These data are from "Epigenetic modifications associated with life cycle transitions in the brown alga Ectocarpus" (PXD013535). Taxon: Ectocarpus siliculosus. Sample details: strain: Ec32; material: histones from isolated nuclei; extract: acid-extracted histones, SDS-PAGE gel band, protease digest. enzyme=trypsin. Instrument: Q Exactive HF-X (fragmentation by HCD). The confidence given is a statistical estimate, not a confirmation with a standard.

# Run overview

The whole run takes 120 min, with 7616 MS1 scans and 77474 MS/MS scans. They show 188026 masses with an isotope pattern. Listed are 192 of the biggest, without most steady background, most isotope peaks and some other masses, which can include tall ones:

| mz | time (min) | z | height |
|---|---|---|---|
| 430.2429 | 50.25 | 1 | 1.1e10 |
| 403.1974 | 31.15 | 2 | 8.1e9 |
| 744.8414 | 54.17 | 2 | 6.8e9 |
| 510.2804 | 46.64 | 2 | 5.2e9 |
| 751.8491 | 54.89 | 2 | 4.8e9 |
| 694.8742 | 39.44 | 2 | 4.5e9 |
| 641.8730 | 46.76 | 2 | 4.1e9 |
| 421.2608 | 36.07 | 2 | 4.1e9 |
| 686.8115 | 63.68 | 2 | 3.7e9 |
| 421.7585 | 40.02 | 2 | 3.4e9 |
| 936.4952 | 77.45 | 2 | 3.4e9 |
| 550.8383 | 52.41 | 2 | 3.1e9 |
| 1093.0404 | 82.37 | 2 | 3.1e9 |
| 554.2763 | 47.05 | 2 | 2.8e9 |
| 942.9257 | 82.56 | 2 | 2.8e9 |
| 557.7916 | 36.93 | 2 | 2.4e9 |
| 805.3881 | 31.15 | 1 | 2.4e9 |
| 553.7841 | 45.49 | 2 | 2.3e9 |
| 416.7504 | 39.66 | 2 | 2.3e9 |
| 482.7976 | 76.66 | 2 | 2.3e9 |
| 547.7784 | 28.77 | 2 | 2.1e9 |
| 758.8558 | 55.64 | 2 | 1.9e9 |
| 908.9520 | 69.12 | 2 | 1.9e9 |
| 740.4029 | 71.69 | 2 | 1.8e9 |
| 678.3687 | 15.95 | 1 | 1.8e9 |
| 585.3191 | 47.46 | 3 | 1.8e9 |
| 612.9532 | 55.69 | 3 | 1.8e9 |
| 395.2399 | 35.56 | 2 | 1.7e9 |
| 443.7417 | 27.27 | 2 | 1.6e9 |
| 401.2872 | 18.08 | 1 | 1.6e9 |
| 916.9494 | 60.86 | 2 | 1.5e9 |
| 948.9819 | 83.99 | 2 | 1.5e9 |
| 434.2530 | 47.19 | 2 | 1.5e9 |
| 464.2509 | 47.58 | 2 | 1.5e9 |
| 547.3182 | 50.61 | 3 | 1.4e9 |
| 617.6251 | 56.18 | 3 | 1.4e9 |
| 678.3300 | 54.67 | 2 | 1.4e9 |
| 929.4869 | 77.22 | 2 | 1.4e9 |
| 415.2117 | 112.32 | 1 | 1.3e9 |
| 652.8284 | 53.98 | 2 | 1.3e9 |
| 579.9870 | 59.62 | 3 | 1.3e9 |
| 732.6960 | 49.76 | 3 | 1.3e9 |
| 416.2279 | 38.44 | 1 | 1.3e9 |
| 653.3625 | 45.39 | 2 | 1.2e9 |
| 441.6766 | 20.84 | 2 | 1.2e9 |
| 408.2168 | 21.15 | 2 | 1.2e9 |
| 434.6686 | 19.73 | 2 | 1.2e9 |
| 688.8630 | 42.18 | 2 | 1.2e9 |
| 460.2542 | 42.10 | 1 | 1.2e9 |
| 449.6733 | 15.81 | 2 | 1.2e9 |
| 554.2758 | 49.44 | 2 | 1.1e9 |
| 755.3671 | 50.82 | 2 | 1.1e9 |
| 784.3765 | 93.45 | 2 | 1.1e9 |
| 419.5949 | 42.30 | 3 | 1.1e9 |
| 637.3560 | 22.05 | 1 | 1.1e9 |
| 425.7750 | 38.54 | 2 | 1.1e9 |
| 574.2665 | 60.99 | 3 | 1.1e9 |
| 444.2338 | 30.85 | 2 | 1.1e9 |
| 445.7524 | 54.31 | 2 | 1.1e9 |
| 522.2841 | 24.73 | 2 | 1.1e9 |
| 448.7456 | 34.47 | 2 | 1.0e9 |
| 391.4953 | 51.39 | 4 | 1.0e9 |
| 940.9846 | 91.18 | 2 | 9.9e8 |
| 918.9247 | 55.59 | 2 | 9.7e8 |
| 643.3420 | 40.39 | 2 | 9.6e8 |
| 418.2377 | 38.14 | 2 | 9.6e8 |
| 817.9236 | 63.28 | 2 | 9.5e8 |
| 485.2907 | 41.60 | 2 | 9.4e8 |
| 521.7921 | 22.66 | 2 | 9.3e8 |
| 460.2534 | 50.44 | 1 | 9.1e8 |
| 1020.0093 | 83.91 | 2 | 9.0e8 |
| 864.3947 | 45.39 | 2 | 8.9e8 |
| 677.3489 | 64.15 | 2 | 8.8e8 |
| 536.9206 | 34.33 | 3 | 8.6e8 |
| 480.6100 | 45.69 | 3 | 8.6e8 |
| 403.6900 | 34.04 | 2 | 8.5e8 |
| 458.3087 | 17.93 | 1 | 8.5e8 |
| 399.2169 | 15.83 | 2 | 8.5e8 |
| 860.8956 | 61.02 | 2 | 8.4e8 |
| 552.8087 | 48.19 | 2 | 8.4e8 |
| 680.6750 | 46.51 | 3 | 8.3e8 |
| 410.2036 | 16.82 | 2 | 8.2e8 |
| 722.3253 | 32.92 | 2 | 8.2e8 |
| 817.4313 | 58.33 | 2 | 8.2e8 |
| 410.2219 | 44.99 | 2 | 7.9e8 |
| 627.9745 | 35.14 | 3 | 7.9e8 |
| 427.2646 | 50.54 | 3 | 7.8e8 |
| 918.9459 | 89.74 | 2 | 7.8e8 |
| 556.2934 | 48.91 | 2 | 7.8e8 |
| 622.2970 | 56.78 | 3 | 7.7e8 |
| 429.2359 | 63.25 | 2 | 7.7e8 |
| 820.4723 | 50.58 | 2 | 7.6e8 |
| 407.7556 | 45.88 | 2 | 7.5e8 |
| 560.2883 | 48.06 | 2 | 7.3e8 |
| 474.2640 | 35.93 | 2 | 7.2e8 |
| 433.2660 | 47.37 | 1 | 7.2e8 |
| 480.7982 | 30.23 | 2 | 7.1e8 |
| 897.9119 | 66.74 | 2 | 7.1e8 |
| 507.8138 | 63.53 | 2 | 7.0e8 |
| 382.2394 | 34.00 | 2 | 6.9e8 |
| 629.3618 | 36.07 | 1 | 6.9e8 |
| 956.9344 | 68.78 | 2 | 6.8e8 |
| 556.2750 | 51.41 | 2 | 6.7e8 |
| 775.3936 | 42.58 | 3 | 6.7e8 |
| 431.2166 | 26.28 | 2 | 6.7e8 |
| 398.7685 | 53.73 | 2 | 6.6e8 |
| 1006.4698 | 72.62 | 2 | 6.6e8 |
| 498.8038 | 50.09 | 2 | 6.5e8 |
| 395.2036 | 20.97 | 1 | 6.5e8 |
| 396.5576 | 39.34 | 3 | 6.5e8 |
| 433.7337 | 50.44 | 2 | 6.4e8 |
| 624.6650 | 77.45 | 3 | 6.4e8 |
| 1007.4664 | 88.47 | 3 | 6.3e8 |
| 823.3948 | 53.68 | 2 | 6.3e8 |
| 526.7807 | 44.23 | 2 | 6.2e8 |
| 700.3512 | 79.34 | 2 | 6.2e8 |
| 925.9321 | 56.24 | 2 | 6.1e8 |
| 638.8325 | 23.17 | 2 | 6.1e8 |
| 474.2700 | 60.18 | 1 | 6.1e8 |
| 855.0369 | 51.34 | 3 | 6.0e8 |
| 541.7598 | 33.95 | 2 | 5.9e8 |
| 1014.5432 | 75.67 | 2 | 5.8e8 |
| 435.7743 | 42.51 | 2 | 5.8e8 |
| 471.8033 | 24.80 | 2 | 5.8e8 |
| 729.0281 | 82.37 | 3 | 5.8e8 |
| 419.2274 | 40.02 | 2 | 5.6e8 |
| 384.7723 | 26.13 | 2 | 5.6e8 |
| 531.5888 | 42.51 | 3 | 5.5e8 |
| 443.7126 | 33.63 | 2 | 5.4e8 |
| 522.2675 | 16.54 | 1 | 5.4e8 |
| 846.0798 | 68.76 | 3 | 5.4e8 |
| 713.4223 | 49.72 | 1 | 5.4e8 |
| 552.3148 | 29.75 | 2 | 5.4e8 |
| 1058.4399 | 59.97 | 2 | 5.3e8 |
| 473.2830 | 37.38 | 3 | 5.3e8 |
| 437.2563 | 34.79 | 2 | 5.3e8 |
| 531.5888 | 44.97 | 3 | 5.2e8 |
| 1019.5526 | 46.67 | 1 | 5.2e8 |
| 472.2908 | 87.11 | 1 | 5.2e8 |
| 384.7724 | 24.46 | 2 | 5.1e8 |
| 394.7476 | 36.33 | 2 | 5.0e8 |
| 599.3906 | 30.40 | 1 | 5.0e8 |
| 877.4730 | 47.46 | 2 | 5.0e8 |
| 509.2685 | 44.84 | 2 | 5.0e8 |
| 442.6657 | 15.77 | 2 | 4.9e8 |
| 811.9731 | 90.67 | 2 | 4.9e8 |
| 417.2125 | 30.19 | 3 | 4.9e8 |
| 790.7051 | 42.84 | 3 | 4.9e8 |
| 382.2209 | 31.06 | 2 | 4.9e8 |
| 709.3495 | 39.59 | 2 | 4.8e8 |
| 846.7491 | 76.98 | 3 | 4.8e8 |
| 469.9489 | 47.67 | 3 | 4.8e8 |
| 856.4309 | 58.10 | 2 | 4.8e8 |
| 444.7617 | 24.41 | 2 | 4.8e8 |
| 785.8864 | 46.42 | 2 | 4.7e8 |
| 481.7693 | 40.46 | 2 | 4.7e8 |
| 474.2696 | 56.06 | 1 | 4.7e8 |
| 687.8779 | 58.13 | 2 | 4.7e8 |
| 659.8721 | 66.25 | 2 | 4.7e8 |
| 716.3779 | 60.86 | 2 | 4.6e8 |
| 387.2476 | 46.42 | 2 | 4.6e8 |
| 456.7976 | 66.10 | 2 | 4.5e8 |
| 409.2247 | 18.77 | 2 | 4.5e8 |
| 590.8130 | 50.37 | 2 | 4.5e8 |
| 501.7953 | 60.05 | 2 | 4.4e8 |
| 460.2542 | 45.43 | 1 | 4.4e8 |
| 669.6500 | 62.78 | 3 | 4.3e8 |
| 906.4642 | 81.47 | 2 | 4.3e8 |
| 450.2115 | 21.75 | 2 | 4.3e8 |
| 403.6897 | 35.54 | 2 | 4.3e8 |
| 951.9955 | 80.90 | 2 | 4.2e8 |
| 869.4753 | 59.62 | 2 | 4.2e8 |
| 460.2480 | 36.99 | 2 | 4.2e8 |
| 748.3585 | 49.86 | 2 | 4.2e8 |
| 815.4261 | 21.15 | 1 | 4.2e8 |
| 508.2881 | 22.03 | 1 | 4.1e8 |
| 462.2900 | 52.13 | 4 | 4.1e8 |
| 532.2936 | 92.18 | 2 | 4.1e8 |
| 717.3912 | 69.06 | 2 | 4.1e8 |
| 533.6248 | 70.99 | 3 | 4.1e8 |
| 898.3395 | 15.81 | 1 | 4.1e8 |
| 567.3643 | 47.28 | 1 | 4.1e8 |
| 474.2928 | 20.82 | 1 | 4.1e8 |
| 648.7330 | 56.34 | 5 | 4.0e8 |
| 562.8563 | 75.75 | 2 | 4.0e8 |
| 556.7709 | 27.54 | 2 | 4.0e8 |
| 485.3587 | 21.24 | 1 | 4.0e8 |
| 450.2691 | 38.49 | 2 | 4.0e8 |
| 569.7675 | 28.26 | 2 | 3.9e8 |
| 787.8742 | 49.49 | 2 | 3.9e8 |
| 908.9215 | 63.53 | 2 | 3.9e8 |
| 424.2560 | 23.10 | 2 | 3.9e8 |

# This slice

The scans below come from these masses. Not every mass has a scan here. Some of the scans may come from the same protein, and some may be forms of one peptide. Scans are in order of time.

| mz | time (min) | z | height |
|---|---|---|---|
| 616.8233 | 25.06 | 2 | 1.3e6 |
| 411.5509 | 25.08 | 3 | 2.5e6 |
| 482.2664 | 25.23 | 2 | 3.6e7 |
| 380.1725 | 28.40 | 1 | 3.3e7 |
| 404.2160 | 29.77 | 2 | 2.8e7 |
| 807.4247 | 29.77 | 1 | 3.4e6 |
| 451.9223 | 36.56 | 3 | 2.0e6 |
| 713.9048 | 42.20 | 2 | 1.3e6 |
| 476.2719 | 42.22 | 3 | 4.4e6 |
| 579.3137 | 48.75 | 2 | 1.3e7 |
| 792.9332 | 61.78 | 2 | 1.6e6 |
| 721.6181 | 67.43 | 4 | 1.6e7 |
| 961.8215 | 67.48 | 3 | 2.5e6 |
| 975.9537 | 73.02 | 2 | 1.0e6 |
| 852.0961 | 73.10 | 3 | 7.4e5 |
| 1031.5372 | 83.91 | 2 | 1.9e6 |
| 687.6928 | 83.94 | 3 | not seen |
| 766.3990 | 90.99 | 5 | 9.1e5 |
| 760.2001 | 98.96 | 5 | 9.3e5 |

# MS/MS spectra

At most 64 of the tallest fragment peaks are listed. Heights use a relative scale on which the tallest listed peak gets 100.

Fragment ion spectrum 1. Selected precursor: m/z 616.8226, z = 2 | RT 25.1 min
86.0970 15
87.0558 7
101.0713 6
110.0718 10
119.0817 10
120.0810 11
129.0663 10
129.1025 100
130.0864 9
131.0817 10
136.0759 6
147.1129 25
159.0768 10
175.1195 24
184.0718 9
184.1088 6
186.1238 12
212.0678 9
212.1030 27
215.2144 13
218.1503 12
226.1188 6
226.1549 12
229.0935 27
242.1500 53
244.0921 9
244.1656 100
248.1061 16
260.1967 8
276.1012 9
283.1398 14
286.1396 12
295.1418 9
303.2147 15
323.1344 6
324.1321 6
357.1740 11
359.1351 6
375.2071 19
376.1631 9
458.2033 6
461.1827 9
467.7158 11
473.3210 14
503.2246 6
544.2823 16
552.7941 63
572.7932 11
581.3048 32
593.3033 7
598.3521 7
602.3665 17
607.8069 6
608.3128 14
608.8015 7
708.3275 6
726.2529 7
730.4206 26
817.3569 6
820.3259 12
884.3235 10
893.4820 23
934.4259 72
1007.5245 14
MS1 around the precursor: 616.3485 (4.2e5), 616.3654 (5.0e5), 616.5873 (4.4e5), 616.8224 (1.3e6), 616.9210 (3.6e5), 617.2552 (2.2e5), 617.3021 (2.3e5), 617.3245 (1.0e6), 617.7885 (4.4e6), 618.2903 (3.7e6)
Plausible peptides:
- AGPNYQEGLRK (0.99)
Matched peaks:
86.0970 15 immonium L/I
87.0558 7 immonium N
101.0713 6 a2
110.0718 10 ?
119.0817 10 ?
120.0810 11 ?
129.0663 10 b2
129.1025 100 y1-H2O
130.0864 9 y1-NH3
131.0817 10 ?
136.0759 6 immonium Y
147.1129 25 y1
159.0768 10 ?
175.1195 24 ?
184.0718 9 ?
184.1088 6 ?
186.1238 12 ?
212.0678 9 ?
212.1030 27 ?
215.2144 13 ?
218.1503 12 ?
226.1188 6 b3
226.1549 12 ?
229.0935 27 ?
242.1500 53 ?
244.0921 9 ?
244.1656 100 ?
248.1061 16 ?
260.1967 8 ?
276.1012 9 ?
283.1398 14 ?
286.1396 12 ?
295.1418 9 ?
303.2147 15 y2
323.1344 6 b4-NH3
324.1321 6 ?
357.1740 11 ?
359.1351 6 ?
375.2071 19 ?
376.1631 9 ?
458.2033 6 ?
461.1827 9 ?
467.7158 11 ?
473.3210 14 y4
503.2246 6 b5
544.2823 16 y9-NH3^2
552.7941 63 y9^2
572.7932 11 y10-NH3^2
581.3048 32 y10^2
593.3033 7 ?
598.3521 7 ?
602.3665 17 y5
607.8069 6 ?
608.3128 14 precursor-NH3^2
608.8015 7 ?
708.3275 6 ?
726.2529 7 ?
730.4206 26 y6
817.3569 6 b8
820.3259 12 ?
884.3235 10 ?
893.4820 23 y7
934.4259 72 ?
1007.5245 14 y8

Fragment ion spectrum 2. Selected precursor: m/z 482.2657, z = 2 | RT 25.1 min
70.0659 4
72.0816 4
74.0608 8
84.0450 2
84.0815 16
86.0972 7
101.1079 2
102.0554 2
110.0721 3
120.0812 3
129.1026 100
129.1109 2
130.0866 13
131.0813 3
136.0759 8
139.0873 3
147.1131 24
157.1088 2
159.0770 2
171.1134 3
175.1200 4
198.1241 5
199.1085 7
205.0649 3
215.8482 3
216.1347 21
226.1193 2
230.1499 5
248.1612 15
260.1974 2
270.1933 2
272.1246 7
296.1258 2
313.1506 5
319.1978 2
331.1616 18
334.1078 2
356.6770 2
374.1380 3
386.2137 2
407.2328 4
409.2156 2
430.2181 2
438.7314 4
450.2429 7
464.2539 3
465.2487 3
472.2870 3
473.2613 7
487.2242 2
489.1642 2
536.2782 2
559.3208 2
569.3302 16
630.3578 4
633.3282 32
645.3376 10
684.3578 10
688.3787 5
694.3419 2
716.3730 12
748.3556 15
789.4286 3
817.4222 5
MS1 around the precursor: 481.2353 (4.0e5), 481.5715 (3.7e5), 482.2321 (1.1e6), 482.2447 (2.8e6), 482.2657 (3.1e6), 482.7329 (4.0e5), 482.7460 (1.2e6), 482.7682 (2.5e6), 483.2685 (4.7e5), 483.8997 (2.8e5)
Plausible peptides:
- RLPDYATK (0.98)
Matched peaks:
70.0659 4 immonium P
72.0816 4 ?
74.0608 8 immonium T
84.0450 2 ?
84.0815 16 immonium K-NH3
86.0972 7 immonium L/I
101.1079 2 immonium K
102.0554 2 ?
110.0721 3 ?
120.0812 3 ?
129.1026 100 y1-H2O
129.1109 2 ?
130.0866 13 y1-NH3
131.0813 3 ?
136.0759 8 immonium Y
139.0873 3 ?
147.1131 24 y1
157.1088 2 ?
159.0770 2 ?
171.1134 3 ?
175.1200 4 ?
198.1241 5 ?
199.1085 7 ?
205.0649 3 ?
215.8482 3 ?
216.1347 21 ?
226.1193 2 ?
230.1499 5 y2-H2O
248.1612 15 y2
260.1974 2 ?
270.1933 2 b2
272.1246 7 ?
296.1258 2 ?
313.1506 5 ?
319.1978 2 y3
331.1616 18 ?
334.1078 2 ?
356.6770 2 ?
374.1380 3 ?
386.2137 2 ?
407.2328 4 ?
409.2156 2 b7^2
430.2181 2 ?
438.7314 4 ?
450.2429 7 ?
464.2539 3 y4-H2O
465.2487 3 b4-NH3
472.2870 3 ?
473.2613 7 precursor-H2O^2
487.2242 2 ?
489.1642 2 ?
536.2782 2 ?
559.3208 2 ?
569.3302 16 ?
630.3578 4 ?
633.3282 32 ?
645.3376 10 b5
684.3578 10 ?
688.3787 5 a6
694.3419 2 y6
716.3730 12 b6
748.3556 15 ?
789.4286 3 a7
817.4222 5 b7

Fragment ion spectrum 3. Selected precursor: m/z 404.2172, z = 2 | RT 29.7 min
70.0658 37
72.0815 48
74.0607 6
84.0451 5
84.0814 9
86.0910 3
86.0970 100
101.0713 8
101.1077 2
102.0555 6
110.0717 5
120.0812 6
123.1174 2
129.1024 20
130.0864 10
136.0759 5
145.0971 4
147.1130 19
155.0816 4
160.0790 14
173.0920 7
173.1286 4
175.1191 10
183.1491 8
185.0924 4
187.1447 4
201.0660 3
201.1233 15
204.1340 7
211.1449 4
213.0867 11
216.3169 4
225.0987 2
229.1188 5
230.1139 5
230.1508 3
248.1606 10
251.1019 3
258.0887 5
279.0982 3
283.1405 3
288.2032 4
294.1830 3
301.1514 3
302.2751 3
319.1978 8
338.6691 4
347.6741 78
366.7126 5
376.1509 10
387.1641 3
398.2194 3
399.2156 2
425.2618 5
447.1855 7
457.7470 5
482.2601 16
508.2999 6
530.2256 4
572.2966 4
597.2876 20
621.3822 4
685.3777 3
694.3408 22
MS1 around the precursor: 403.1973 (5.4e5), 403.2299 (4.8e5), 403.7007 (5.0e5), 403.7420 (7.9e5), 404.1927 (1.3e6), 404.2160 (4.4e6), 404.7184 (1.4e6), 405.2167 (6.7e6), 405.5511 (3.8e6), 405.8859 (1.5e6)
Relative to scan 2, the neutral mass is about 156.10 Da lighter. Recurring here: that scan's y1, y2, y3 and y6.
Plausible peptides:
- LPDYATK (0.99)
Matched peaks:
70.0658 37 immonium P
72.0815 48 ?
74.0607 6 immonium T
84.0451 5 ?
84.0814 9 immonium K-NH3
86.0910 3 ?
86.0970 100 immonium L/I
101.0713 8 ?
101.1077 2 immonium K
102.0555 6 ?
110.0717 5 ?
120.0812 6 ?
123.1174 2 ?
129.1024 20 y1-H2O
130.0864 10 y1-NH3
136.0759 5 immonium Y
145.0971 4 int(AT-CO)
147.1130 19 y1
155.0816 4 int(AT-H2O)
160.0790 14 ?
173.0920 7 int(AT)
173.1286 4 ?
175.1191 10 ?
183.1491 8 a2
185.0924 4 int(PD-CO)
187.1447 4 ?
201.0660 3 ?
201.1233 15 ?
204.1340 7 ?
211.1449 4 b2
213.0867 11 int(PD)
216.3169 4 ?
225.0987 2 ?
229.1188 5 ?
230.1139 5 ?
230.1508 3 y2-H2O
248.1606 10 y2
251.1019 3 int(DY-CO)
258.0887 5 ?
279.0982 3 int(DY)
283.1405 3 ?
288.2032 4 ?
294.1830 3 ?
301.1514 3 ?
302.2751 3 ?
319.1978 8 y3
338.6691 4 y6-H2O^2
347.6741 78 y6^2
366.7126 5 ?
376.1509 10 int(PDY)
387.1641 3 ?
398.2194 3 ?
399.2156 2 ?
425.2618 5 ?
447.1855 7 int(PDYA)
457.7470 5 ?
482.2601 16 y4
508.2999 6 ?
530.2256 4 ?
572.2966 4 ?
597.2876 20 y5
621.3822 4 ?
685.3777 3 ?
694.3408 22 y6

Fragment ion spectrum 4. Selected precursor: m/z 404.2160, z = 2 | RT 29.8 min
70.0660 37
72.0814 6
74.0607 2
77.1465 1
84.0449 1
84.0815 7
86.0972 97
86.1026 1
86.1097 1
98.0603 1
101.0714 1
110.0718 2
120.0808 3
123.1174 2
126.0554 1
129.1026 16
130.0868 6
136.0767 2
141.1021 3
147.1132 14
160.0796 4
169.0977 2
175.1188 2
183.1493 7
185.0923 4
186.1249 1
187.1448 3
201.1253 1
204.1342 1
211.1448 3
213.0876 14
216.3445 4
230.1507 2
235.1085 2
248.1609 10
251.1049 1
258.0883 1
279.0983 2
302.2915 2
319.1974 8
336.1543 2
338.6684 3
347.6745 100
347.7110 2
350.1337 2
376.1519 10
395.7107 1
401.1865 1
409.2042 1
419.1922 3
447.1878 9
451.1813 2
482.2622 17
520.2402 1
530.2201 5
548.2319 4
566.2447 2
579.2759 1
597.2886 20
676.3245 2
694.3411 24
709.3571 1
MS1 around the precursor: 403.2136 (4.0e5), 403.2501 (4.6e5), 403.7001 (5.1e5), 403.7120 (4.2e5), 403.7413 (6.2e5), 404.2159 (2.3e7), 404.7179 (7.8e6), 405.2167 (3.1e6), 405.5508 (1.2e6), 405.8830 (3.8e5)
Same precursor as scan 3 and at about the same time. Recurring here: that scan's b2, y1, y2, y3, y4, y5, y6 and y6^2.
Plausible peptides:
- LPDYATK (0.99)
Matched peaks:
70.0660 37 immonium P
72.0814 6 ?
74.0607 2 immonium T
77.1465 1 ?
84.0449 1 ?
84.0815 7 immonium K-NH3
86.0972 97 immonium L/I
86.1026 1 ?
86.1097 1 ?
98.0603 1 ?
101.0714 1 ?
110.0718 2 ?
120.0808 3 ?
123.1174 2 ?
126.0554 1 ?
129.1026 16 y1-H2O
130.0868 6 y1-NH3
136.0767 2 immonium Y
141.1021 3 ?
147.1132 14 y1
160.0796 4 ?
169.0977 2 ?
175.1188 2 ?
183.1493 7 a2
185.0923 4 int(PD-CO)
186.1249 1 ?
187.1448 3 ?
201.1253 1 ?
204.1342 1 ?
211.1448 3 b2
213.0876 14 int(PD)
216.3445 4 ?
230.1507 2 y2-H2O
235.1085 2 int(YA)
248.1609 10 y2
251.1049 1 int(DY-CO)
258.0883 1 ?
279.0983 2 int(DY)
302.2915 2 ?
319.1974 8 y3
336.1543 2 int(YAT)
338.6684 3 y6-H2O^2
347.6745 100 y6^2
347.7110 2 ?
350.1337 2 int(DYA)
376.1519 10 int(PDY)
395.7107 1 ?
401.1865 1 ?
409.2042 1 ?
419.1922 3 ?
447.1878 9 int(PDYA)
451.1813 2 int(DYAT)
482.2622 17 y4
520.2402 1 ?
530.2201 5 ?
548.2319 4 int(PDYAT)
566.2447 2 ?
579.2759 1 y5-H2O
597.2886 20 y5
676.3245 2 y6-H2O
694.3411 24 y6
709.3571 1 ?

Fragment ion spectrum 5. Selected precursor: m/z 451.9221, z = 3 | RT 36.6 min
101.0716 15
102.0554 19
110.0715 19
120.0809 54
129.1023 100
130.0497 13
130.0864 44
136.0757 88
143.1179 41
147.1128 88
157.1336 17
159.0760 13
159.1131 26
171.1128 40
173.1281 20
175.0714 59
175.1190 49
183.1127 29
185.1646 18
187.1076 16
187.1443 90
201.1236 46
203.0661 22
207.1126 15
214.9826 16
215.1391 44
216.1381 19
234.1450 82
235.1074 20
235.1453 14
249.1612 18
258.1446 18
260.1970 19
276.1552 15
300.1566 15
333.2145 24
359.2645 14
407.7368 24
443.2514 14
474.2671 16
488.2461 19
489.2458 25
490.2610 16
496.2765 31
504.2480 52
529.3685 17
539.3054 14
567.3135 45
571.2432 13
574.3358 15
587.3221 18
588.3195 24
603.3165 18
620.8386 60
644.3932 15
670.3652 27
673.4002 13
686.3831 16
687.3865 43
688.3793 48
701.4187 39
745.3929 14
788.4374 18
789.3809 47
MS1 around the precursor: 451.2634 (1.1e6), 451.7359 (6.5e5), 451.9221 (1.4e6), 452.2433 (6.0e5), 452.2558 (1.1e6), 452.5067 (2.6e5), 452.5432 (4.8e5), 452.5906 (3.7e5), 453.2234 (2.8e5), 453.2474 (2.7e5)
Plausible peptides:
- LYRPGTVAYVSK (0.99)
Matched peaks:
101.0716 15 ?
102.0554 19 ?
110.0715 19 ?
120.0809 54 ?
129.1023 100 y1-H2O
130.0497 13 ?
130.0864 44 y1-NH3
136.0757 88 immonium Y
143.1179 41 ?
147.1128 88 y1
157.1336 17 ?
159.0760 13 ?
159.1131 26 ?
171.1128 40 ?
173.1281 20 ?
175.0714 59 ?
175.1190 49 ?
183.1127 29 ?
185.1646 18 ?
187.1076 16 ?
187.1443 90 ?
201.1236 46 ?
203.0661 22 ?
207.1126 15 ?
214.9826 16 ?
215.1391 44 ?
216.1381 19 ?
234.1450 82 y2
235.1074 20 ?
235.1453 14 ?
249.1612 18 a2
258.1446 18 int(GTV)
260.1970 19 ?
276.1552 15 ?
300.1566 15 ?
333.2145 24 y3
359.2645 14 ?
407.7368 24 ?
443.2514 14 ?
474.2671 16 ?
488.2461 19 ?
489.2458 25 ?
490.2610 16 ?
496.2765 31 y4
504.2480 52 ?
529.3685 17 ?
539.3054 14 y10^2
567.3135 45 y5
571.2432 13 ?
574.3358 15 ?
587.3221 18 ?
588.3195 24 ?
603.3165 18 ?
620.8386 60 y11^2
644.3932 15 ?
670.3652 27 b6-H2O
673.4002 13 ?
686.3831 16 ?
687.3865 43 ?
688.3793 48 b6
701.4187 39 ?
745.3929 14 ?
788.4374 18 ?
789.3809 47 ?

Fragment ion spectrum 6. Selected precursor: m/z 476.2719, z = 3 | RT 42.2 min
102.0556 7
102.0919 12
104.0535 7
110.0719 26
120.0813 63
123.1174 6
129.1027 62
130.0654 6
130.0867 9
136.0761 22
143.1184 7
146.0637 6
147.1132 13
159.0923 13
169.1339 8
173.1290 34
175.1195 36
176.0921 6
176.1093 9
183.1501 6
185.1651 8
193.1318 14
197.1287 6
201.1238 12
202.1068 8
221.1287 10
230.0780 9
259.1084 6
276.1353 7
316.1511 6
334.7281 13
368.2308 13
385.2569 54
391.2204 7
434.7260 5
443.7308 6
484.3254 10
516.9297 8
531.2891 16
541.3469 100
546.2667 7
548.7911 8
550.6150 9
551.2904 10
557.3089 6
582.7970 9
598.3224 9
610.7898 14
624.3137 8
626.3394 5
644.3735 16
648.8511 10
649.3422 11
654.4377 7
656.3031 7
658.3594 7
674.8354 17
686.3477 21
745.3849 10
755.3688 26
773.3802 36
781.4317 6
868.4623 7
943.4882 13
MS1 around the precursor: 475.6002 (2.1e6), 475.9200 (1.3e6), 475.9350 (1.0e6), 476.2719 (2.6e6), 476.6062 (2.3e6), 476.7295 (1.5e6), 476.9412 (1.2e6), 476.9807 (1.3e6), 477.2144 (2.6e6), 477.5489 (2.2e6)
Plausible peptides:
- IRETGESIGVPIR (0.99)
Matched peaks:
102.0556 7 immonium E
102.0919 12 ?
104.0535 7 ?
110.0719 26 ?
120.0813 63 ?
123.1174 6 ?
129.1027 62 ?
130.0654 6 ?
130.0867 9 ?
136.0761 22 ?
143.1184 7 ?
146.0637 6 ?
147.1132 13 ?
159.0923 13 ?
169.1339 8 ?
173.1290 34 ?
175.1195 36 y1
176.0921 6 ?
176.1093 9 ?
183.1501 6 ?
185.1651 8 ?
193.1318 14 y3^2
197.1287 6 ?
201.1238 12 ?
202.1068 8 ?
221.1287 10 ?
230.0780 9 ?
259.1084 6 ?
276.1353 7 ?
316.1511 6 ?
334.7281 13 ?
368.2308 13 y3-NH3
385.2569 54 y3
391.2204 7 ?
434.7260 5 b8-H2O^2
443.7308 6 ?
484.3254 10 y4
516.9297 8 ?
531.2891 16 ?
541.3469 100 y5
546.2667 7 ?
548.7911 8 ?
550.6150 9 ?
551.2904 10 ?
557.3089 6 b5
582.7970 9 ?
598.3224 9 ?
610.7898 14 ?
624.3137 8 ?
626.3394 5 ?
644.3735 16 ?
648.8511 10 y12-NH3^2
649.3422 11 ?
654.4377 7 y6
656.3031 7 ?
658.3594 7 ?
674.8354 17 ?
686.3477 21 b6
745.3849 10 a7
755.3688 26 b7-H2O
773.3802 36 b7
781.4317 6 ?
868.4623 7 b8-H2O
943.4882 13 b9

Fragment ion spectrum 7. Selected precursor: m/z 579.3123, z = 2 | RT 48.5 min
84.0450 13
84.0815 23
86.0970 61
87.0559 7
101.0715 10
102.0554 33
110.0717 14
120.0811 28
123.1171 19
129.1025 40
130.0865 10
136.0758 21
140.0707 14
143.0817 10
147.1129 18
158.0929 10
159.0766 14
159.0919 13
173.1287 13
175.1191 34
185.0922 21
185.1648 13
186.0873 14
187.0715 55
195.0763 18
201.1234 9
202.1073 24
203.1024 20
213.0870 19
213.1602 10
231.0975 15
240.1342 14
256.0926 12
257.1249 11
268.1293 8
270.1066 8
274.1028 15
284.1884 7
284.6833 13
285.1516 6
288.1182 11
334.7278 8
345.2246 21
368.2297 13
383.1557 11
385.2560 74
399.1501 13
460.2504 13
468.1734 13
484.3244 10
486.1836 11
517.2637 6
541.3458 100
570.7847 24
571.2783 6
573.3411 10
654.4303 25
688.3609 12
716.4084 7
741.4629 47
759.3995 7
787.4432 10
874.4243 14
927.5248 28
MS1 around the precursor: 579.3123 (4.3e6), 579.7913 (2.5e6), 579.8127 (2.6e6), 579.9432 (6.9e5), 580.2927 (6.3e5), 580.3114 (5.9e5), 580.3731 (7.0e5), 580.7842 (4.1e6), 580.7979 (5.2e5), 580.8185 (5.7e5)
Against scan 6, this peptide measures about 269.18 Da lighter. The peaks in common include that scan's y1, y3, y4, y5 and y6. Shifted by that mass: scan 6's b5 to 288.1182 (b3 here).
Plausible peptides:
- ETGESIGVPIR (0.99)
Matched peaks:
84.0450 13 immonium E-H2O
84.0815 23 ?
86.0970 61 immonium L/I
87.0559 7 ?
101.0715 10 ?
102.0554 33 a1
110.0717 14 ?
120.0811 28 ?
123.1171 19 ?
129.1025 40 ?
130.0865 10 ?
136.0758 21 ?
140.0707 14 ?
143.0817 10 ?
147.1129 18 ?
158.0929 10 y1-NH3
159.0766 14 int(TG)
159.0919 13 ?
173.1287 13 int(SI-CO)
175.1191 34 y1
185.0922 21 ?
185.1648 13 ?
186.0873 14 ?
187.0715 55 int(GE)
195.0763 18 ?
201.1234 9 int(SI)
202.1073 24 ?
203.1024 20 a2
213.0870 19 b2-H2O
213.1602 10 ?
231.0975 15 b2
240.1342 14 ?
256.0926 12 int(GES-H2O)
257.1249 11 ?
268.1293 8 ?
270.1066 8 b3-H2O
274.1028 15 int(GES)
284.1884 7 ?
284.6833 13 ?
285.1516 6 ?
288.1182 11 b3
334.7278 8 ?
345.2246 21 ?
368.2297 13 y3-NH3
383.1557 11 ?
385.2560 74 y3
399.1501 13 b4-H2O
460.2504 13 ?
468.1734 13 ?
484.3244 10 y4
486.1836 11 b5-H2O
517.2637 6 ?
541.3458 100 y5
570.7847 24 ?
571.2783 6 ?
573.3411 10 ?
654.4303 25 y6
688.3609 12 ?
716.4084 7 ?
741.4629 47 y7
759.3995 7 ?
787.4432 10 ?
874.4243 14 ?
927.5248 28 y9

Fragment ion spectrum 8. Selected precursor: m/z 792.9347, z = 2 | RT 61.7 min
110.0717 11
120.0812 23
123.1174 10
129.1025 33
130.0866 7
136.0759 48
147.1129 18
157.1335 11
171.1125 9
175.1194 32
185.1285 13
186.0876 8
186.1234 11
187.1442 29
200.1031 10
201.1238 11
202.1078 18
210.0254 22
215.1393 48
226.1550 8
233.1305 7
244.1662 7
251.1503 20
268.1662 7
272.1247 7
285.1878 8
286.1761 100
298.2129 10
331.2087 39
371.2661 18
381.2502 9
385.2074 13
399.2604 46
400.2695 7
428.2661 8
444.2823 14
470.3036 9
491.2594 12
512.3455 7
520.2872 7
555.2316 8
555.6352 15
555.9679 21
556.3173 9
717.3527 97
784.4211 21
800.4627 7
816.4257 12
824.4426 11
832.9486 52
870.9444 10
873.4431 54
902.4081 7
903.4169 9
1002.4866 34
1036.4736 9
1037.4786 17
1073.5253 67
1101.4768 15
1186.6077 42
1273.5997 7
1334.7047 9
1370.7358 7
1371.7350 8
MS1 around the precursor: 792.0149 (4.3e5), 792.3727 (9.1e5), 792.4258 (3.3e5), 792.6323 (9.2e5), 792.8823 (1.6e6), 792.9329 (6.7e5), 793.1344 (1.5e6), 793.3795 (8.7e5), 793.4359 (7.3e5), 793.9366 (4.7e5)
Plausible peptides:
- TLAIIAEGVPESQTR (0.99)
Matched peaks:
110.0717 11 ?
120.0812 23 ?
123.1174 10 ?
129.1025 33 ?
130.0866 7 ?
136.0759 48 ?
147.1129 18 ?
157.1335 11 int(LA-CO)
171.1125 9 ?
175.1194 32 y1
185.1285 13 int(LA)
186.0876 8 ?
186.1234 11 ?
187.1442 29 a2
200.1031 10 ?
201.1238 11 ?
202.1078 18 ?
210.0254 22 ?
215.1393 48 b2
226.1550 8 ?
233.1305 7 ?
244.1662 7 ?
251.1503 20 ?
268.1662 7 b3-H2O
272.1247 7 ?
285.1878 8 ?
286.1761 100 b3
298.2129 10 int(LAI)
331.2087 39 ?
371.2661 18 a4
381.2502 9 b4-H2O
385.2074 13 ?
399.2604 46 b4
400.2695 7 ?
428.2661 8 ?
444.2823 14 ?
470.3036 9 ?
491.2594 12 y4
512.3455 7 b5
520.2872 7 ?
555.2316 8 ?
555.6352 15 ?
555.9679 21 ?
556.3173 9 ?
717.3527 97 y6
784.4211 21 precursor-NH3^2
800.4627 7 ?
816.4257 12 y7
824.4426 11 ?
832.9486 52 ?
870.9444 10 ?
873.4431 54 y8
902.4081 7 ?
903.4169 9 ?
1002.4866 34 y9
1036.4736 9 ?
1037.4786 17 ?
1073.5253 67 y10
1101.4768 15 ?
1186.6077 42 y11
1273.5997 7 ?
1334.7047 9 ?
1370.7358 7 y13
1371.7350 8 y13+i

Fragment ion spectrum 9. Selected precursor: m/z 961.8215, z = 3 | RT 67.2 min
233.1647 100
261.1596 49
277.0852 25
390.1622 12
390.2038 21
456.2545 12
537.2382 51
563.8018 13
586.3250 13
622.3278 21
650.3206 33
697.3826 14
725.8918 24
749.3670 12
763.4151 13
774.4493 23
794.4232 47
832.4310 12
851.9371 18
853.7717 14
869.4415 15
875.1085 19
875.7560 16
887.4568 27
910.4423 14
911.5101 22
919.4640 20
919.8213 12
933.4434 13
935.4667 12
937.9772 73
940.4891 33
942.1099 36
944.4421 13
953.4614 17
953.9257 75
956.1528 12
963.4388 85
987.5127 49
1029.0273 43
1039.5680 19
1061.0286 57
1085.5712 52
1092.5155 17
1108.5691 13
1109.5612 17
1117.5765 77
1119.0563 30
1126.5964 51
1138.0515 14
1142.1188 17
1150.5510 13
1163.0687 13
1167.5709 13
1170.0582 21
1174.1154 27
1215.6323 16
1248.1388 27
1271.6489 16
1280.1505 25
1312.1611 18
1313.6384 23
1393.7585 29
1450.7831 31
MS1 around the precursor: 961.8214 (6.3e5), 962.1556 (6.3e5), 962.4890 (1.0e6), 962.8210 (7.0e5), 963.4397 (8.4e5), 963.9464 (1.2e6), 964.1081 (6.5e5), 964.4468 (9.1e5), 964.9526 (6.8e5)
Plausible peptides:
- FIEM[+15.9949]ILM[+15.9949]VTADHGPAVSGAHNTIVTAR (0.99)
Matched peaks:
233.1647 100 a2
261.1596 49 b2
277.0852 25 int(EM[+15.9949])
390.1622 12 ?
390.2038 21 b3
456.2545 12 y8^2
537.2382 51 b4
563.8018 13 y11^2
586.3250 13 b5-CH4SO
622.3278 21 a5
650.3206 33 b5
697.3826 14 y14^2
725.8918 24 y15^2
749.3670 12 ?
763.4151 13 b6
774.4493 23 y7
794.4232 47 y16^2
832.4310 12 ?
851.9371 18 y17^2
853.7717 14 ?
869.4415 15 ?
875.1085 19 y25^3
875.7560 16 ?
887.4568 27 y18^2
910.4423 14 b7
911.5101 22 y8
919.4640 20 ?
919.8213 12 ?
933.4434 13 ?
935.4667 12 ?
937.9772 73 y19^2
940.4891 33 precursor-CH4SO^3
942.1099 36 ?
944.4421 13 ?
953.4614 17 ?
953.9257 75 ?
956.1528 12 precursor-NH3^3
963.4388 85 ?
987.5127 49 y20^2
1029.0273 43 y21-CH4SO^2
1039.5680 19 y10
1061.0286 57 y21^2
1085.5712 52 y22-CH4SO^2
1092.5155 17 ?
1108.5691 13 ?
1109.5612 17 y11-NH3
1117.5765 77 y22^2
1119.0563 30 ?
1126.5964 51 y11
1138.0515 14 ?
1142.1188 17 y23-CH4SO^2
1150.5510 13 ?
1163.0687 13 b22^2
1167.5709 13 ?
1170.0582 21 ?
1174.1154 27 y23^2
1215.6323 16 ?
1248.1388 27 ?
1271.6489 16 ?
1280.1505 25 y25-CH4SO^2
1312.1611 18 y25^2
1313.6384 23 ?
1393.7585 29 y14
1450.7831 31 y15

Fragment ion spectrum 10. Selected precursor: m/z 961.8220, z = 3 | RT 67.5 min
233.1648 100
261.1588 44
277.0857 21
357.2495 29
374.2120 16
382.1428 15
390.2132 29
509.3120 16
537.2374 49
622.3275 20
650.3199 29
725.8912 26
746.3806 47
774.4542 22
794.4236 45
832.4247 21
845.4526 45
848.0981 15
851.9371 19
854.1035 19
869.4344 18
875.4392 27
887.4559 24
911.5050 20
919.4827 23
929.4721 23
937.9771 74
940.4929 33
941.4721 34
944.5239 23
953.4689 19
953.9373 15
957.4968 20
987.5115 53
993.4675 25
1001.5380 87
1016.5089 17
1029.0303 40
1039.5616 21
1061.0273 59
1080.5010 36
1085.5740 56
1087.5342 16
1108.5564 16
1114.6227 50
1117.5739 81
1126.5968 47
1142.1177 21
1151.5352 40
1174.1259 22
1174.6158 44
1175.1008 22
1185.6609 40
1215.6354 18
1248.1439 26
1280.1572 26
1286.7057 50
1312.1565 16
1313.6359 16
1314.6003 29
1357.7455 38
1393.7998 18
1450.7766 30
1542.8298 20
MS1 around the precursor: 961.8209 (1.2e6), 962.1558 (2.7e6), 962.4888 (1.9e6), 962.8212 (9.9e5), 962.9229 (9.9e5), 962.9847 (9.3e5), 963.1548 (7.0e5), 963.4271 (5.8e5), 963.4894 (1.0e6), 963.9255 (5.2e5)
The same precursor as scan 9 and at about the same time. Recurring here: scan 9's y17^2, y18^2, y19^2, y20^2, y21^2, y22^2, y23^2 and y25^2.
Plausible peptides:
- FIEM[+15.9949]ILM[+15.9949]VTADHGPAVSGAHNTIVTAR (0.99)
Matched peaks:
233.1648 100 a2
261.1588 44 b2
277.0857 21 ?
357.2495 29 ?
374.2120 16 int(M[+15.9949]IL)
382.1428 15 ?
390.2132 29 ?
509.3120 16 ?
537.2374 49 b4
622.3275 20 a5
650.3199 29 b5
725.8912 26 y15^2
746.3806 47 ?
774.4542 22 y7
794.4236 45 y16^2
832.4247 21 ?
845.4526 45 ?
848.0981 15 ?
851.9371 19 y17^2
854.1035 19 ?
869.4344 18 ?
875.4392 27 ?
887.4559 24 y18^2
911.5050 20 y8
919.4827 23 ?
929.4721 23 y19-NH3^2
937.9771 74 y19^2
940.4929 33 precursor-CH4SO^3
941.4721 34 ?
944.5239 23 ?
953.4689 19 ?
953.9373 15 ?
957.4968 20 ?
987.5115 53 y20^2
993.4675 25 ?
1001.5380 87 ?
1016.5089 17 ?
1029.0303 40 y21-CH4SO^2
1039.5616 21 y10
1061.0273 59 y21^2
1080.5010 36 ?
1085.5740 56 y22-CH4SO^2
1087.5342 16 ?
1108.5564 16 y22-H2O^2
1114.6227 50 ?
1117.5739 81 y22^2
1126.5968 47 y11
1142.1177 21 y23-CH4SO^2
1151.5352 40 ?
1174.1259 22 y23^2
1174.6158 44 ?
1175.1008 22 ?
1185.6609 40 ?
1215.6354 18 ?
1248.1439 26 ?
1280.1572 26 y25-CH4SO^2
1286.7057 50 ?
1312.1565 16 y25^2
1313.6359 16 ?
1314.6003 29 ?
1357.7455 38 ?
1393.7998 18 ?
1450.7766 30 y15
1542.8298 20 ?

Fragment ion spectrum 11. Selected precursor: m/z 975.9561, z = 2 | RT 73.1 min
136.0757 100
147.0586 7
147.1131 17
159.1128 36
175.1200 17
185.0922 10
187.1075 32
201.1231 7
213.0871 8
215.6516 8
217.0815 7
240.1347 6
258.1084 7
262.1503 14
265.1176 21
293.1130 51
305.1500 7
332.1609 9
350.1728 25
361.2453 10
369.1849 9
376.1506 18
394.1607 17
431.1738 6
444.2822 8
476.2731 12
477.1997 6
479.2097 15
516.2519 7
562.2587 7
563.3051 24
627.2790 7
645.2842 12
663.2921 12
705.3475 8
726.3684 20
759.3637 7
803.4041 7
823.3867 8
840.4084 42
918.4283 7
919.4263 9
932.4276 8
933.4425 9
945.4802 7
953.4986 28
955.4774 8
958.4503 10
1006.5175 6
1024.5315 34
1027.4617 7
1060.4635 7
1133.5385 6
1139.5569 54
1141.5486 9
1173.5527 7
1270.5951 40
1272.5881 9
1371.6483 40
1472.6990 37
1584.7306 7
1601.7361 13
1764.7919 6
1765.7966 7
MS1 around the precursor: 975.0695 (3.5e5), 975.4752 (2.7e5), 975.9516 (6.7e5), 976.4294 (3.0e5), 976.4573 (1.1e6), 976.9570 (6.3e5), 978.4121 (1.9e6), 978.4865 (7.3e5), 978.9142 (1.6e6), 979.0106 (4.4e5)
Plausible peptides:
- SVYETTMDALNYSDTIK (0.99)
Matched peaks:
136.0757 100 immonium Y
147.0586 7 ?
147.1131 17 y1
159.1128 36 a2
175.1200 17 ?
185.0922 10 ?
187.1075 32 b2
201.1231 7 ?
213.0871 8 ?
215.6516 8 ?
217.0815 7 int(DT)
240.1347 6 ?
258.1084 7 ?
262.1503 14 ?
265.1176 21 int(YE-CO)
293.1130 51 int(YE)
305.1500 7 ?
332.1609 9 b3-H2O
350.1728 25 b3
361.2453 10 y3
369.1849 9 ?
376.1506 18 int(YET-H2O)
394.1607 17 int(YET)
431.1738 6 ?
444.2822 8 ?
476.2731 12 y4
477.1997 6 ?
479.2097 15 b4
516.2519 7 ?
562.2587 7 b5-H2O
563.3051 24 y5
627.2790 7 ?
645.2842 12 ?
663.2921 12 b6-H2O
705.3475 8 ?
726.3684 20 y6
759.3637 7 ?
803.4041 7 ?
823.3867 8 y7-NH3
840.4084 42 y7
918.4283 7 ?
919.4263 9 ?
932.4276 8 y16^2
933.4425 9 ?
945.4802 7 ?
953.4986 28 y8
955.4774 8 ?
958.4503 10 ?
1006.5175 6 y9-H2O
1024.5315 34 y9
1027.4617 7 ?
1060.4635 7 ?
1133.5385 6 ?
1139.5569 54 y10
1141.5486 9 ?
1173.5527 7 ?
1270.5951 40 y11
1272.5881 9 ?
1371.6483 40 y12
1472.6990 37 y13
1584.7306 7 y14-NH3
1601.7361 13 y14
1764.7919 6 y15
1765.7966 7 y15+i

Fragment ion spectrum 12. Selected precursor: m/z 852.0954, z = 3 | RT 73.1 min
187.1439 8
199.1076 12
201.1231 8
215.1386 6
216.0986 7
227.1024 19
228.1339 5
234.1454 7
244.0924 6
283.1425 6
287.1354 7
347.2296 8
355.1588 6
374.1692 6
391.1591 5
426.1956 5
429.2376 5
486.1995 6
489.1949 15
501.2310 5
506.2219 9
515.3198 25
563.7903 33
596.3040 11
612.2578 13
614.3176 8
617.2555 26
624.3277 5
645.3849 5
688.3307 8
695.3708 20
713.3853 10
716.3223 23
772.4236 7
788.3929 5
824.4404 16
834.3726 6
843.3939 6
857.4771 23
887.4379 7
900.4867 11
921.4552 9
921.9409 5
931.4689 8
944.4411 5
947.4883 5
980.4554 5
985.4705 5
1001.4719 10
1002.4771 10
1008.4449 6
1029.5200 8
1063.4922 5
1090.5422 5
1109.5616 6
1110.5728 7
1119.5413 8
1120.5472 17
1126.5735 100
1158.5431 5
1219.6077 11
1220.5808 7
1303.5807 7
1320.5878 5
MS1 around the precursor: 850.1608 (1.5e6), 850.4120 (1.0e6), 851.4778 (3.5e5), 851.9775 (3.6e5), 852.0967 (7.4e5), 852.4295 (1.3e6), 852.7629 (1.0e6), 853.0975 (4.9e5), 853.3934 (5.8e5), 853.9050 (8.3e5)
Plausible peptides:
- GLVDGATVPEFDQVPEQEQPATVK (0.90)
Matched peaks:
187.1439 8 ?
199.1076 12 ?
201.1231 8 y4-NH3^2
215.1386 6 ?
216.0986 7 ?
227.1024 19 ?
228.1339 5 ?
234.1454 7 ?
244.0924 6 int(DGA)
283.1425 6 ?
287.1354 7 ?
347.2296 8 y3
355.1588 6 ?
374.1692 6 int(PEF)
391.1591 5 int(FDQ)
426.1956 5 ?
429.2376 5 ?
486.1995 6 ?
489.1949 15 ?
501.2310 5 ?
506.2219 9 ?
515.3198 25 y5
563.7903 33 y10^2
596.3040 11 b7-H2O
612.2578 13 ?
614.3176 8 b7
617.2555 26 int(PEFDQ)
624.3277 5 ?
645.3849 5 ?
688.3307 8 ?
695.3708 20 b8-H2O
713.3853 10 b8
716.3223 23 int(PEFDQV)
772.4236 7 y7
788.3929 5 ?
824.4404 16 ?
834.3726 6 ?
843.3939 6 ?
857.4771 23 ?
887.4379 7 ?
900.4867 11 y8
921.4552 9 y16^2
921.9409 5 ?
931.4689 8 ?
944.4411 5 ?
947.4883 5 ?
980.4554 5 ?
985.4705 5 ?
1001.4719 10 ?
1002.4771 10 ?
1008.4449 6 ?
1029.5200 8 y9
1063.4922 5 ?
1090.5422 5 ?
1109.5616 6 y10-NH3
1110.5728 7 y10-NH3+i
1119.5413 8 ?
1120.5472 17 ?
1126.5735 100 y10
1158.5431 5 ?
1219.6077 11 ?
1220.5808 7 ?
1303.5807 7 ?
1320.5878 5 ?

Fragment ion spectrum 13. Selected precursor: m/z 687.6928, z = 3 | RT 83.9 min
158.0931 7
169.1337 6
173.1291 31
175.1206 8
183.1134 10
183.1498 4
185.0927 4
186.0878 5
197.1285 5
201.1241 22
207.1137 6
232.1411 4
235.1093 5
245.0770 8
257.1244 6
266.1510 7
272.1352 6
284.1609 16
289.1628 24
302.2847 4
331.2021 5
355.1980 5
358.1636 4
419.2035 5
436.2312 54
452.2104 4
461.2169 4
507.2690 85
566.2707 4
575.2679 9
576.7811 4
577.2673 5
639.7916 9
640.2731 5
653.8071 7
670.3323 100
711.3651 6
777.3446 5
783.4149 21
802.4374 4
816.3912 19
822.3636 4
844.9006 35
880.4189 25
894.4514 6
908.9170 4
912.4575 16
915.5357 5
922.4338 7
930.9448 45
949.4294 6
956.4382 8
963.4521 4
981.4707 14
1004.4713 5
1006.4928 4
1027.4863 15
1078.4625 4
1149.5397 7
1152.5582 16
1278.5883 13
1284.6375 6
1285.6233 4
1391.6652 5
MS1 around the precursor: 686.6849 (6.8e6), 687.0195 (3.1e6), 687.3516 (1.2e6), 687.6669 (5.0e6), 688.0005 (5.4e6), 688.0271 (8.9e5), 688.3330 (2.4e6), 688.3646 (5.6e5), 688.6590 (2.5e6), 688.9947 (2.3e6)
Plausible peptides:
- NAALAAAGAVVPVSFDEFPSK (0.90)
Matched peaks:
158.0931 7 a2
169.1337 6 ?
173.1291 31 ?
175.1206 8 ?
183.1134 10 ?
183.1498 4 ?
185.0927 4 ?
186.0878 5 b2
197.1285 5 ?
201.1241 22 ?
207.1137 6 ?
232.1411 4 ?
235.1093 5 ?
245.0770 8 ?
257.1244 6 b3
266.1510 7 ?
272.1352 6 ?
284.1609 16 ?
289.1628 24 ?
302.2847 4 ?
331.2021 5 y3
355.1980 5 ?
358.1636 4 ?
419.2035 5 ?
436.2312 54 ?
452.2104 4 ?
461.2169 4 ?
507.2690 85 ?
566.2707 4 ?
575.2679 9 ?
576.7811 4 y10^2
577.2673 5 ?
639.7916 9 ?
640.2731 5 ?
653.8071 7 ?
670.3323 100 ?
711.3651 6 ?
777.3446 5 ?
783.4149 21 ?
802.4374 4 ?
816.3912 19 ?
822.3636 4 ?
844.9006 35 ?
880.4189 25 ?
894.4514 6 ?
908.9170 4 ?
912.4575 16 ?
915.5357 5 ?
922.4338 7 ?
930.9448 45 ?
949.4294 6 ?
956.4382 8 y8
963.4521 4 ?
981.4707 14 ?
1004.4713 5 ?
1006.4928 4 ?
1027.4863 15 ?
1078.4625 4 ?
1149.5397 7 ?
1152.5582 16 y10
1278.5883 13 ?
1284.6375 6 ?
1285.6233 4 ?
1391.6652 5 ?

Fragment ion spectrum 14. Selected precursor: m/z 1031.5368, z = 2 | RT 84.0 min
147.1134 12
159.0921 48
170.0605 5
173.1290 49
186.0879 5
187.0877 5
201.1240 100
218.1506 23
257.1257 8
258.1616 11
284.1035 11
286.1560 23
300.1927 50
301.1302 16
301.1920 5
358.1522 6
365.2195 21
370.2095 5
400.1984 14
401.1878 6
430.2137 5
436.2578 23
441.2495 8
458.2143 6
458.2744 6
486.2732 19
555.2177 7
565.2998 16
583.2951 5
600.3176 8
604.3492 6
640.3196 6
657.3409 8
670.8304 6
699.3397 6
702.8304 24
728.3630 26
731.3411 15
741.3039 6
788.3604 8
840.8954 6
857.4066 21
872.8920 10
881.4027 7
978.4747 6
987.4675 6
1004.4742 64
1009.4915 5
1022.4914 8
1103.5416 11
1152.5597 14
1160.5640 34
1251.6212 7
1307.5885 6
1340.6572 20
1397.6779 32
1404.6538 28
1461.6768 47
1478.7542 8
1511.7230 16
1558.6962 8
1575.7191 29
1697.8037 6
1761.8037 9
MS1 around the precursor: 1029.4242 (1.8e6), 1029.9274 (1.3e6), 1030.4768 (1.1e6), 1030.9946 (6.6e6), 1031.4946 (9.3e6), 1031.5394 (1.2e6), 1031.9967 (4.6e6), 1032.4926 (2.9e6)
Plausible peptides:
- NAALAAAGAVVPVSFDEFPSK via the M+1 peak (0.60)
Matched peaks:
147.1134 12 y1
159.0921 48 ?
170.0605 5 ?
173.1290 49 ?
186.0879 5 b2
187.0877 5 ?
201.1240 100 ?
218.1506 23 ?
257.1257 8 b3
258.1616 11 ?
284.1035 11 ?
286.1560 23 ?
300.1927 50 ?
301.1302 16 ?
301.1920 5 ?
358.1522 6 ?
365.2195 21 ?
370.2095 5 b4
400.1984 14 ?
401.1878 6 ?
430.2137 5 ?
436.2578 23 ?
441.2495 8 b5
458.2143 6 ?
458.2744 6 ?
486.2732 19 ?
555.2177 7 ?
565.2998 16 ?
583.2951 5 ?
600.3176 8 ?
604.3492 6 ?
640.3196 6 ?
657.3409 8 ?
670.8304 6 ?
699.3397 6 ?
702.8304 24 ?
728.3630 26 ?
731.3411 15 ?
741.3039 6 ?
788.3604 8 ?
840.8954 6 ?
857.4066 21 ?
872.8920 10 ?
881.4027 7 ?
978.4747 6 ?
987.4675 6 ?
1004.4742 64 ?
1009.4915 5 ?
1022.4914 8 ?
1103.5416 11 ?
1152.5597 14 y10
1160.5640 34 ?
1251.6212 7 y11
1307.5885 6 ?
1340.6572 20 ?
1397.6779 32 ?
1404.6538 28 ?
1461.6768 47 ?
1478.7542 8 y14
1511.7230 16 ?
1558.6962 8 ?
1575.7191 29 ?
1697.8037 6 ?
1761.8037 9 ?

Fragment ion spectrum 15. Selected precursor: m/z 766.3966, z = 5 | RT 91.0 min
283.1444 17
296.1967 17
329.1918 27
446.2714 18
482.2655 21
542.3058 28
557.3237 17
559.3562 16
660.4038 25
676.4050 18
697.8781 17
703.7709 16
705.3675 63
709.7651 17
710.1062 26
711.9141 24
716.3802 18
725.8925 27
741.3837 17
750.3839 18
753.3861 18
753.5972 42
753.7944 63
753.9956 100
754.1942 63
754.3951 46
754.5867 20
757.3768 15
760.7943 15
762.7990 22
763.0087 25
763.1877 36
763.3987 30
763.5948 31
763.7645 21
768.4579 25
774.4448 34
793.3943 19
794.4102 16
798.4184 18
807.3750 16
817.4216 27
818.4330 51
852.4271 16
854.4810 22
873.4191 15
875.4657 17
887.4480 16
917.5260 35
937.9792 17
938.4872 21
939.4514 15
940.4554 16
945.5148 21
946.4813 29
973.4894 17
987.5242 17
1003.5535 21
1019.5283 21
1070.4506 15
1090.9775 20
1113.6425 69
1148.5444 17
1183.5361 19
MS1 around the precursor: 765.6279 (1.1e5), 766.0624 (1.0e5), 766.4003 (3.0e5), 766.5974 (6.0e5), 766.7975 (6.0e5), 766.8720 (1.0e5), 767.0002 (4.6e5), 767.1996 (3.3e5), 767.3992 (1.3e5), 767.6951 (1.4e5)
Relative to scan 10, the neutral mass is about 944.50 Da heavier. The peaks in common include that scan's y7, y15^2, y16^2, y18^2, y19^2 and y20^2.
Plausible peptides:
- RLPDYATKFIEM[+15.9949]ILM[+15.9949]VTADHGPAVSGAHNTIVTAR (0.90)
Matched peaks:
283.1444 17 ?
296.1967 17 ?
329.1918 27 y3-H2O
446.2714 18 y4
482.2655 21 b4
542.3058 28 ?
557.3237 17 ?
559.3562 16 y5
660.4038 25 y6
676.4050 18 ?
697.8781 17 ?
703.7709 16 ?
705.3675 63 ?
709.7651 17 ?
710.1062 26 ?
711.9141 24 ?
716.3802 18 b6
725.8925 27 y15^2
741.3837 17 b12^2
750.3839 18 ?
753.3861 18 ?
753.5972 42 precursor-CH4SO^5
753.7944 63 precursor-CH4SO^5+i
753.9956 100 precursor-CH4SO^5+2i
754.1942 63 precursor-CH4SO^5+3i
754.3951 46 ?
754.5867 20 ?
757.3768 15 ?
760.7943 15 ?
762.7990 22 precursor-H2O^5
763.0087 25 ?
763.1877 36 ?
763.3987 30 ?
763.5948 31 ?
763.7645 21 ?
768.4579 25 ?
774.4448 34 y7
793.3943 19 b20^3
794.4102 16 y16^2
798.4184 18 ?
807.3750 16 ?
817.4216 27 b7
818.4330 51 ?
852.4271 16 ?
854.4810 22 ?
873.4191 15 ?
875.4657 17 ?
887.4480 16 y18^2
917.5260 35 a8
937.9792 17 y19^2
938.4872 21 y19^2+i
939.4514 15 ?
940.4554 16 ?
945.5148 21 b8
946.4813 29 ?
973.4894 17 ?
987.5242 17 y20^2
1003.5535 21 ?
1019.5283 21 b17-NH3^2
1070.4506 15 ?
1090.9775 20 ?
1113.6425 69 ?
1148.5444 17 ?
1183.5361 19 ?

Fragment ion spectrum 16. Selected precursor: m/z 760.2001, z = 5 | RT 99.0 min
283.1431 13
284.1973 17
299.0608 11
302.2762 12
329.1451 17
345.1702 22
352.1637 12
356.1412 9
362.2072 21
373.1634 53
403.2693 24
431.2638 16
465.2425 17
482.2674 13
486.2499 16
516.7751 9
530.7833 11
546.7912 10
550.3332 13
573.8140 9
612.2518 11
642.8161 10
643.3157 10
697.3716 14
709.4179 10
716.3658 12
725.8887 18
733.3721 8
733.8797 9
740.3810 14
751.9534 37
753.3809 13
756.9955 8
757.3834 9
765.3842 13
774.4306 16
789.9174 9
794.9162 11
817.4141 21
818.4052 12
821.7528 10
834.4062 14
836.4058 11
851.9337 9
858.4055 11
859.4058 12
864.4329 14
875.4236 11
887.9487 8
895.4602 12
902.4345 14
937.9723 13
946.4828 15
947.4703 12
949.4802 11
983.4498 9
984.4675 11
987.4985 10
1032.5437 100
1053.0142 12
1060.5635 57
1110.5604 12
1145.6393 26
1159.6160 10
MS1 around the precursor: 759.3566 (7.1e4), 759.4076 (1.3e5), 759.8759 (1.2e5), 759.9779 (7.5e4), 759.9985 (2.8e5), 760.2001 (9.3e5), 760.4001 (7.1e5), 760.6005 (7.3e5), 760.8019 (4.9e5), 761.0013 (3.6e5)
Plausible peptides:
- RLPDYATKFIEMILMVTADHGPAVSGAHNTIVTAR via the M+1 peak (0.90)
Matched peaks:
283.1431 13 ?
284.1973 17 ?
299.0608 11 ?
302.2762 12 ?
329.1451 17 ?
345.1702 22 ?
352.1637 12 ?
356.1412 9 ?
362.2072 21 ?
373.1634 53 ?
403.2693 24 ?
431.2638 16 ?
465.2425 17 b4-NH3
482.2674 13 b4
486.2499 16 ?
516.7751 9 ?
530.7833 11 ?
546.7912 10 b9^2
550.3332 13 ?
573.8140 9 ?
612.2518 11 ?
642.8161 10 ?
643.3157 10 ?
697.3716 14 y14^2
709.4179 10 ?
716.3658 12 b6
725.8887 18 y15^2
733.3721 8 b12^2
733.8797 9 b12^2+i
740.3810 14 ?
751.9534 37 ?
753.3809 13 ?
756.9955 8 ?
757.3834 9 ?
765.3842 13 ?
774.4306 16 y7
789.9174 9 b13^2
794.9162 11 ?
817.4141 21 b7
818.4052 12 ?
821.7528 10 ?
834.4062 14 ?
836.4058 11 ?
851.9337 9 y17^2
858.4055 11 ?
859.4058 12 ?
864.4329 14 y25^3
875.4236 11 ?
887.9487 8 ?
895.4602 12 ?
902.4345 14 ?
937.9723 13 y19^2
946.4828 15 ?
947.4703 12 ?
949.4802 11 ?
983.4498 9 ?
984.4675 11 ?
987.4985 10 y20^2
1032.5437 100 ?
1053.0142 12 y21^2
1060.5635 57 ?
1110.5604 12 ?
1145.6393 26 ?
1159.6160 10 ?

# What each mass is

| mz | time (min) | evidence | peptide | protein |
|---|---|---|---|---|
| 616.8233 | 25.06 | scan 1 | AGPNYQEGLRK | ATP-citrate synthase (D7FN48) |
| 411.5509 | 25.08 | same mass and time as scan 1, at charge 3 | AGPNYQEGLRK | ATP-citrate synthase (D7FN48) |
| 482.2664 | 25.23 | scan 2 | RLPDYATK | ATP-citrate synthase (D7FN48) |
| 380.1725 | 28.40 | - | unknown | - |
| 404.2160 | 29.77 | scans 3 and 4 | LPDYATK | ATP-citrate synthase (D7FN48) |
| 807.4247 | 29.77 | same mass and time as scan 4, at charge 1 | LPDYATK | ATP-citrate synthase (D7FN48) |
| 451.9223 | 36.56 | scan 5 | LYRPGTVAYVSK | ATP-citrate synthase (D7FN48) |
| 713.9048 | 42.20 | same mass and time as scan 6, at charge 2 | IRETGESIGVPIR | ATP-citrate synthase (D7FN48) |
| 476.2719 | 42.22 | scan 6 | IRETGESIGVPIR | ATP-citrate synthase (D7FN48) |
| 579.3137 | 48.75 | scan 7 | ETGESIGVPIR | ATP-citrate synthase (D7FN48) |
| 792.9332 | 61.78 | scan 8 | TLAIIAEGVPESQTR | ATP-citrate synthase (D7FN48) |
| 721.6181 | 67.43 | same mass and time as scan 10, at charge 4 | FIEM[+15.9949]ILM[+15.9949]VTADHGPAVSGAHNTIVTAR | ATP-citrate synthase (D7FN48) |
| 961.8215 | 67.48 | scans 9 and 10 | FIEM[+15.9949]ILM[+15.9949]VTADHGPAVSGAHNTIVTAR | ATP-citrate synthase (D7FN48) |
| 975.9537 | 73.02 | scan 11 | SVYETTMDALNYSDTIK | ATP-citrate synthase (D7FN48) |
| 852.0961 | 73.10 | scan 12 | GLVDGATVPEFDQVPEQEQPATVK | ATP-citrate synthase (D7FN48) |
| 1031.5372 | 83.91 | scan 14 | NAALAAAGAVVPVSFDEFPSK via the M+1 peak (uncertain) | ATP-citrate synthase (D7FN48), if the peptide is right |
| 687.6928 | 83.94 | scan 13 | NAALAAAGAVVPVSFDEFPSK | ATP-citrate synthase (D7FN48) |
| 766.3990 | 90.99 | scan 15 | RLPDYATKFIEM[+15.9949]ILM[+15.9949]VTADHGPAVSGAHNTIVTAR | ATP-citrate synthase (D7FN48) |
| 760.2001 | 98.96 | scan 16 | RLPDYATKFIEMILMVTADHGPAVSGAHNTIVTAR via the M+1 peak | ATP-citrate synthase (D7FN48) |

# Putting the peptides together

- Scans 1, 2, 3, 4, 5, 6, 7, 8, 9, 10, 11, 12, 13, 15 and 16: 12 peptides of ATP-citrate synthase (Esi_0175_0014, D7FN48). These scans cover residues 387-410, 427-450, 577-608, 652-663, 777-797 and 882-916 of its 1098 residues. Scan 14 may belong here too.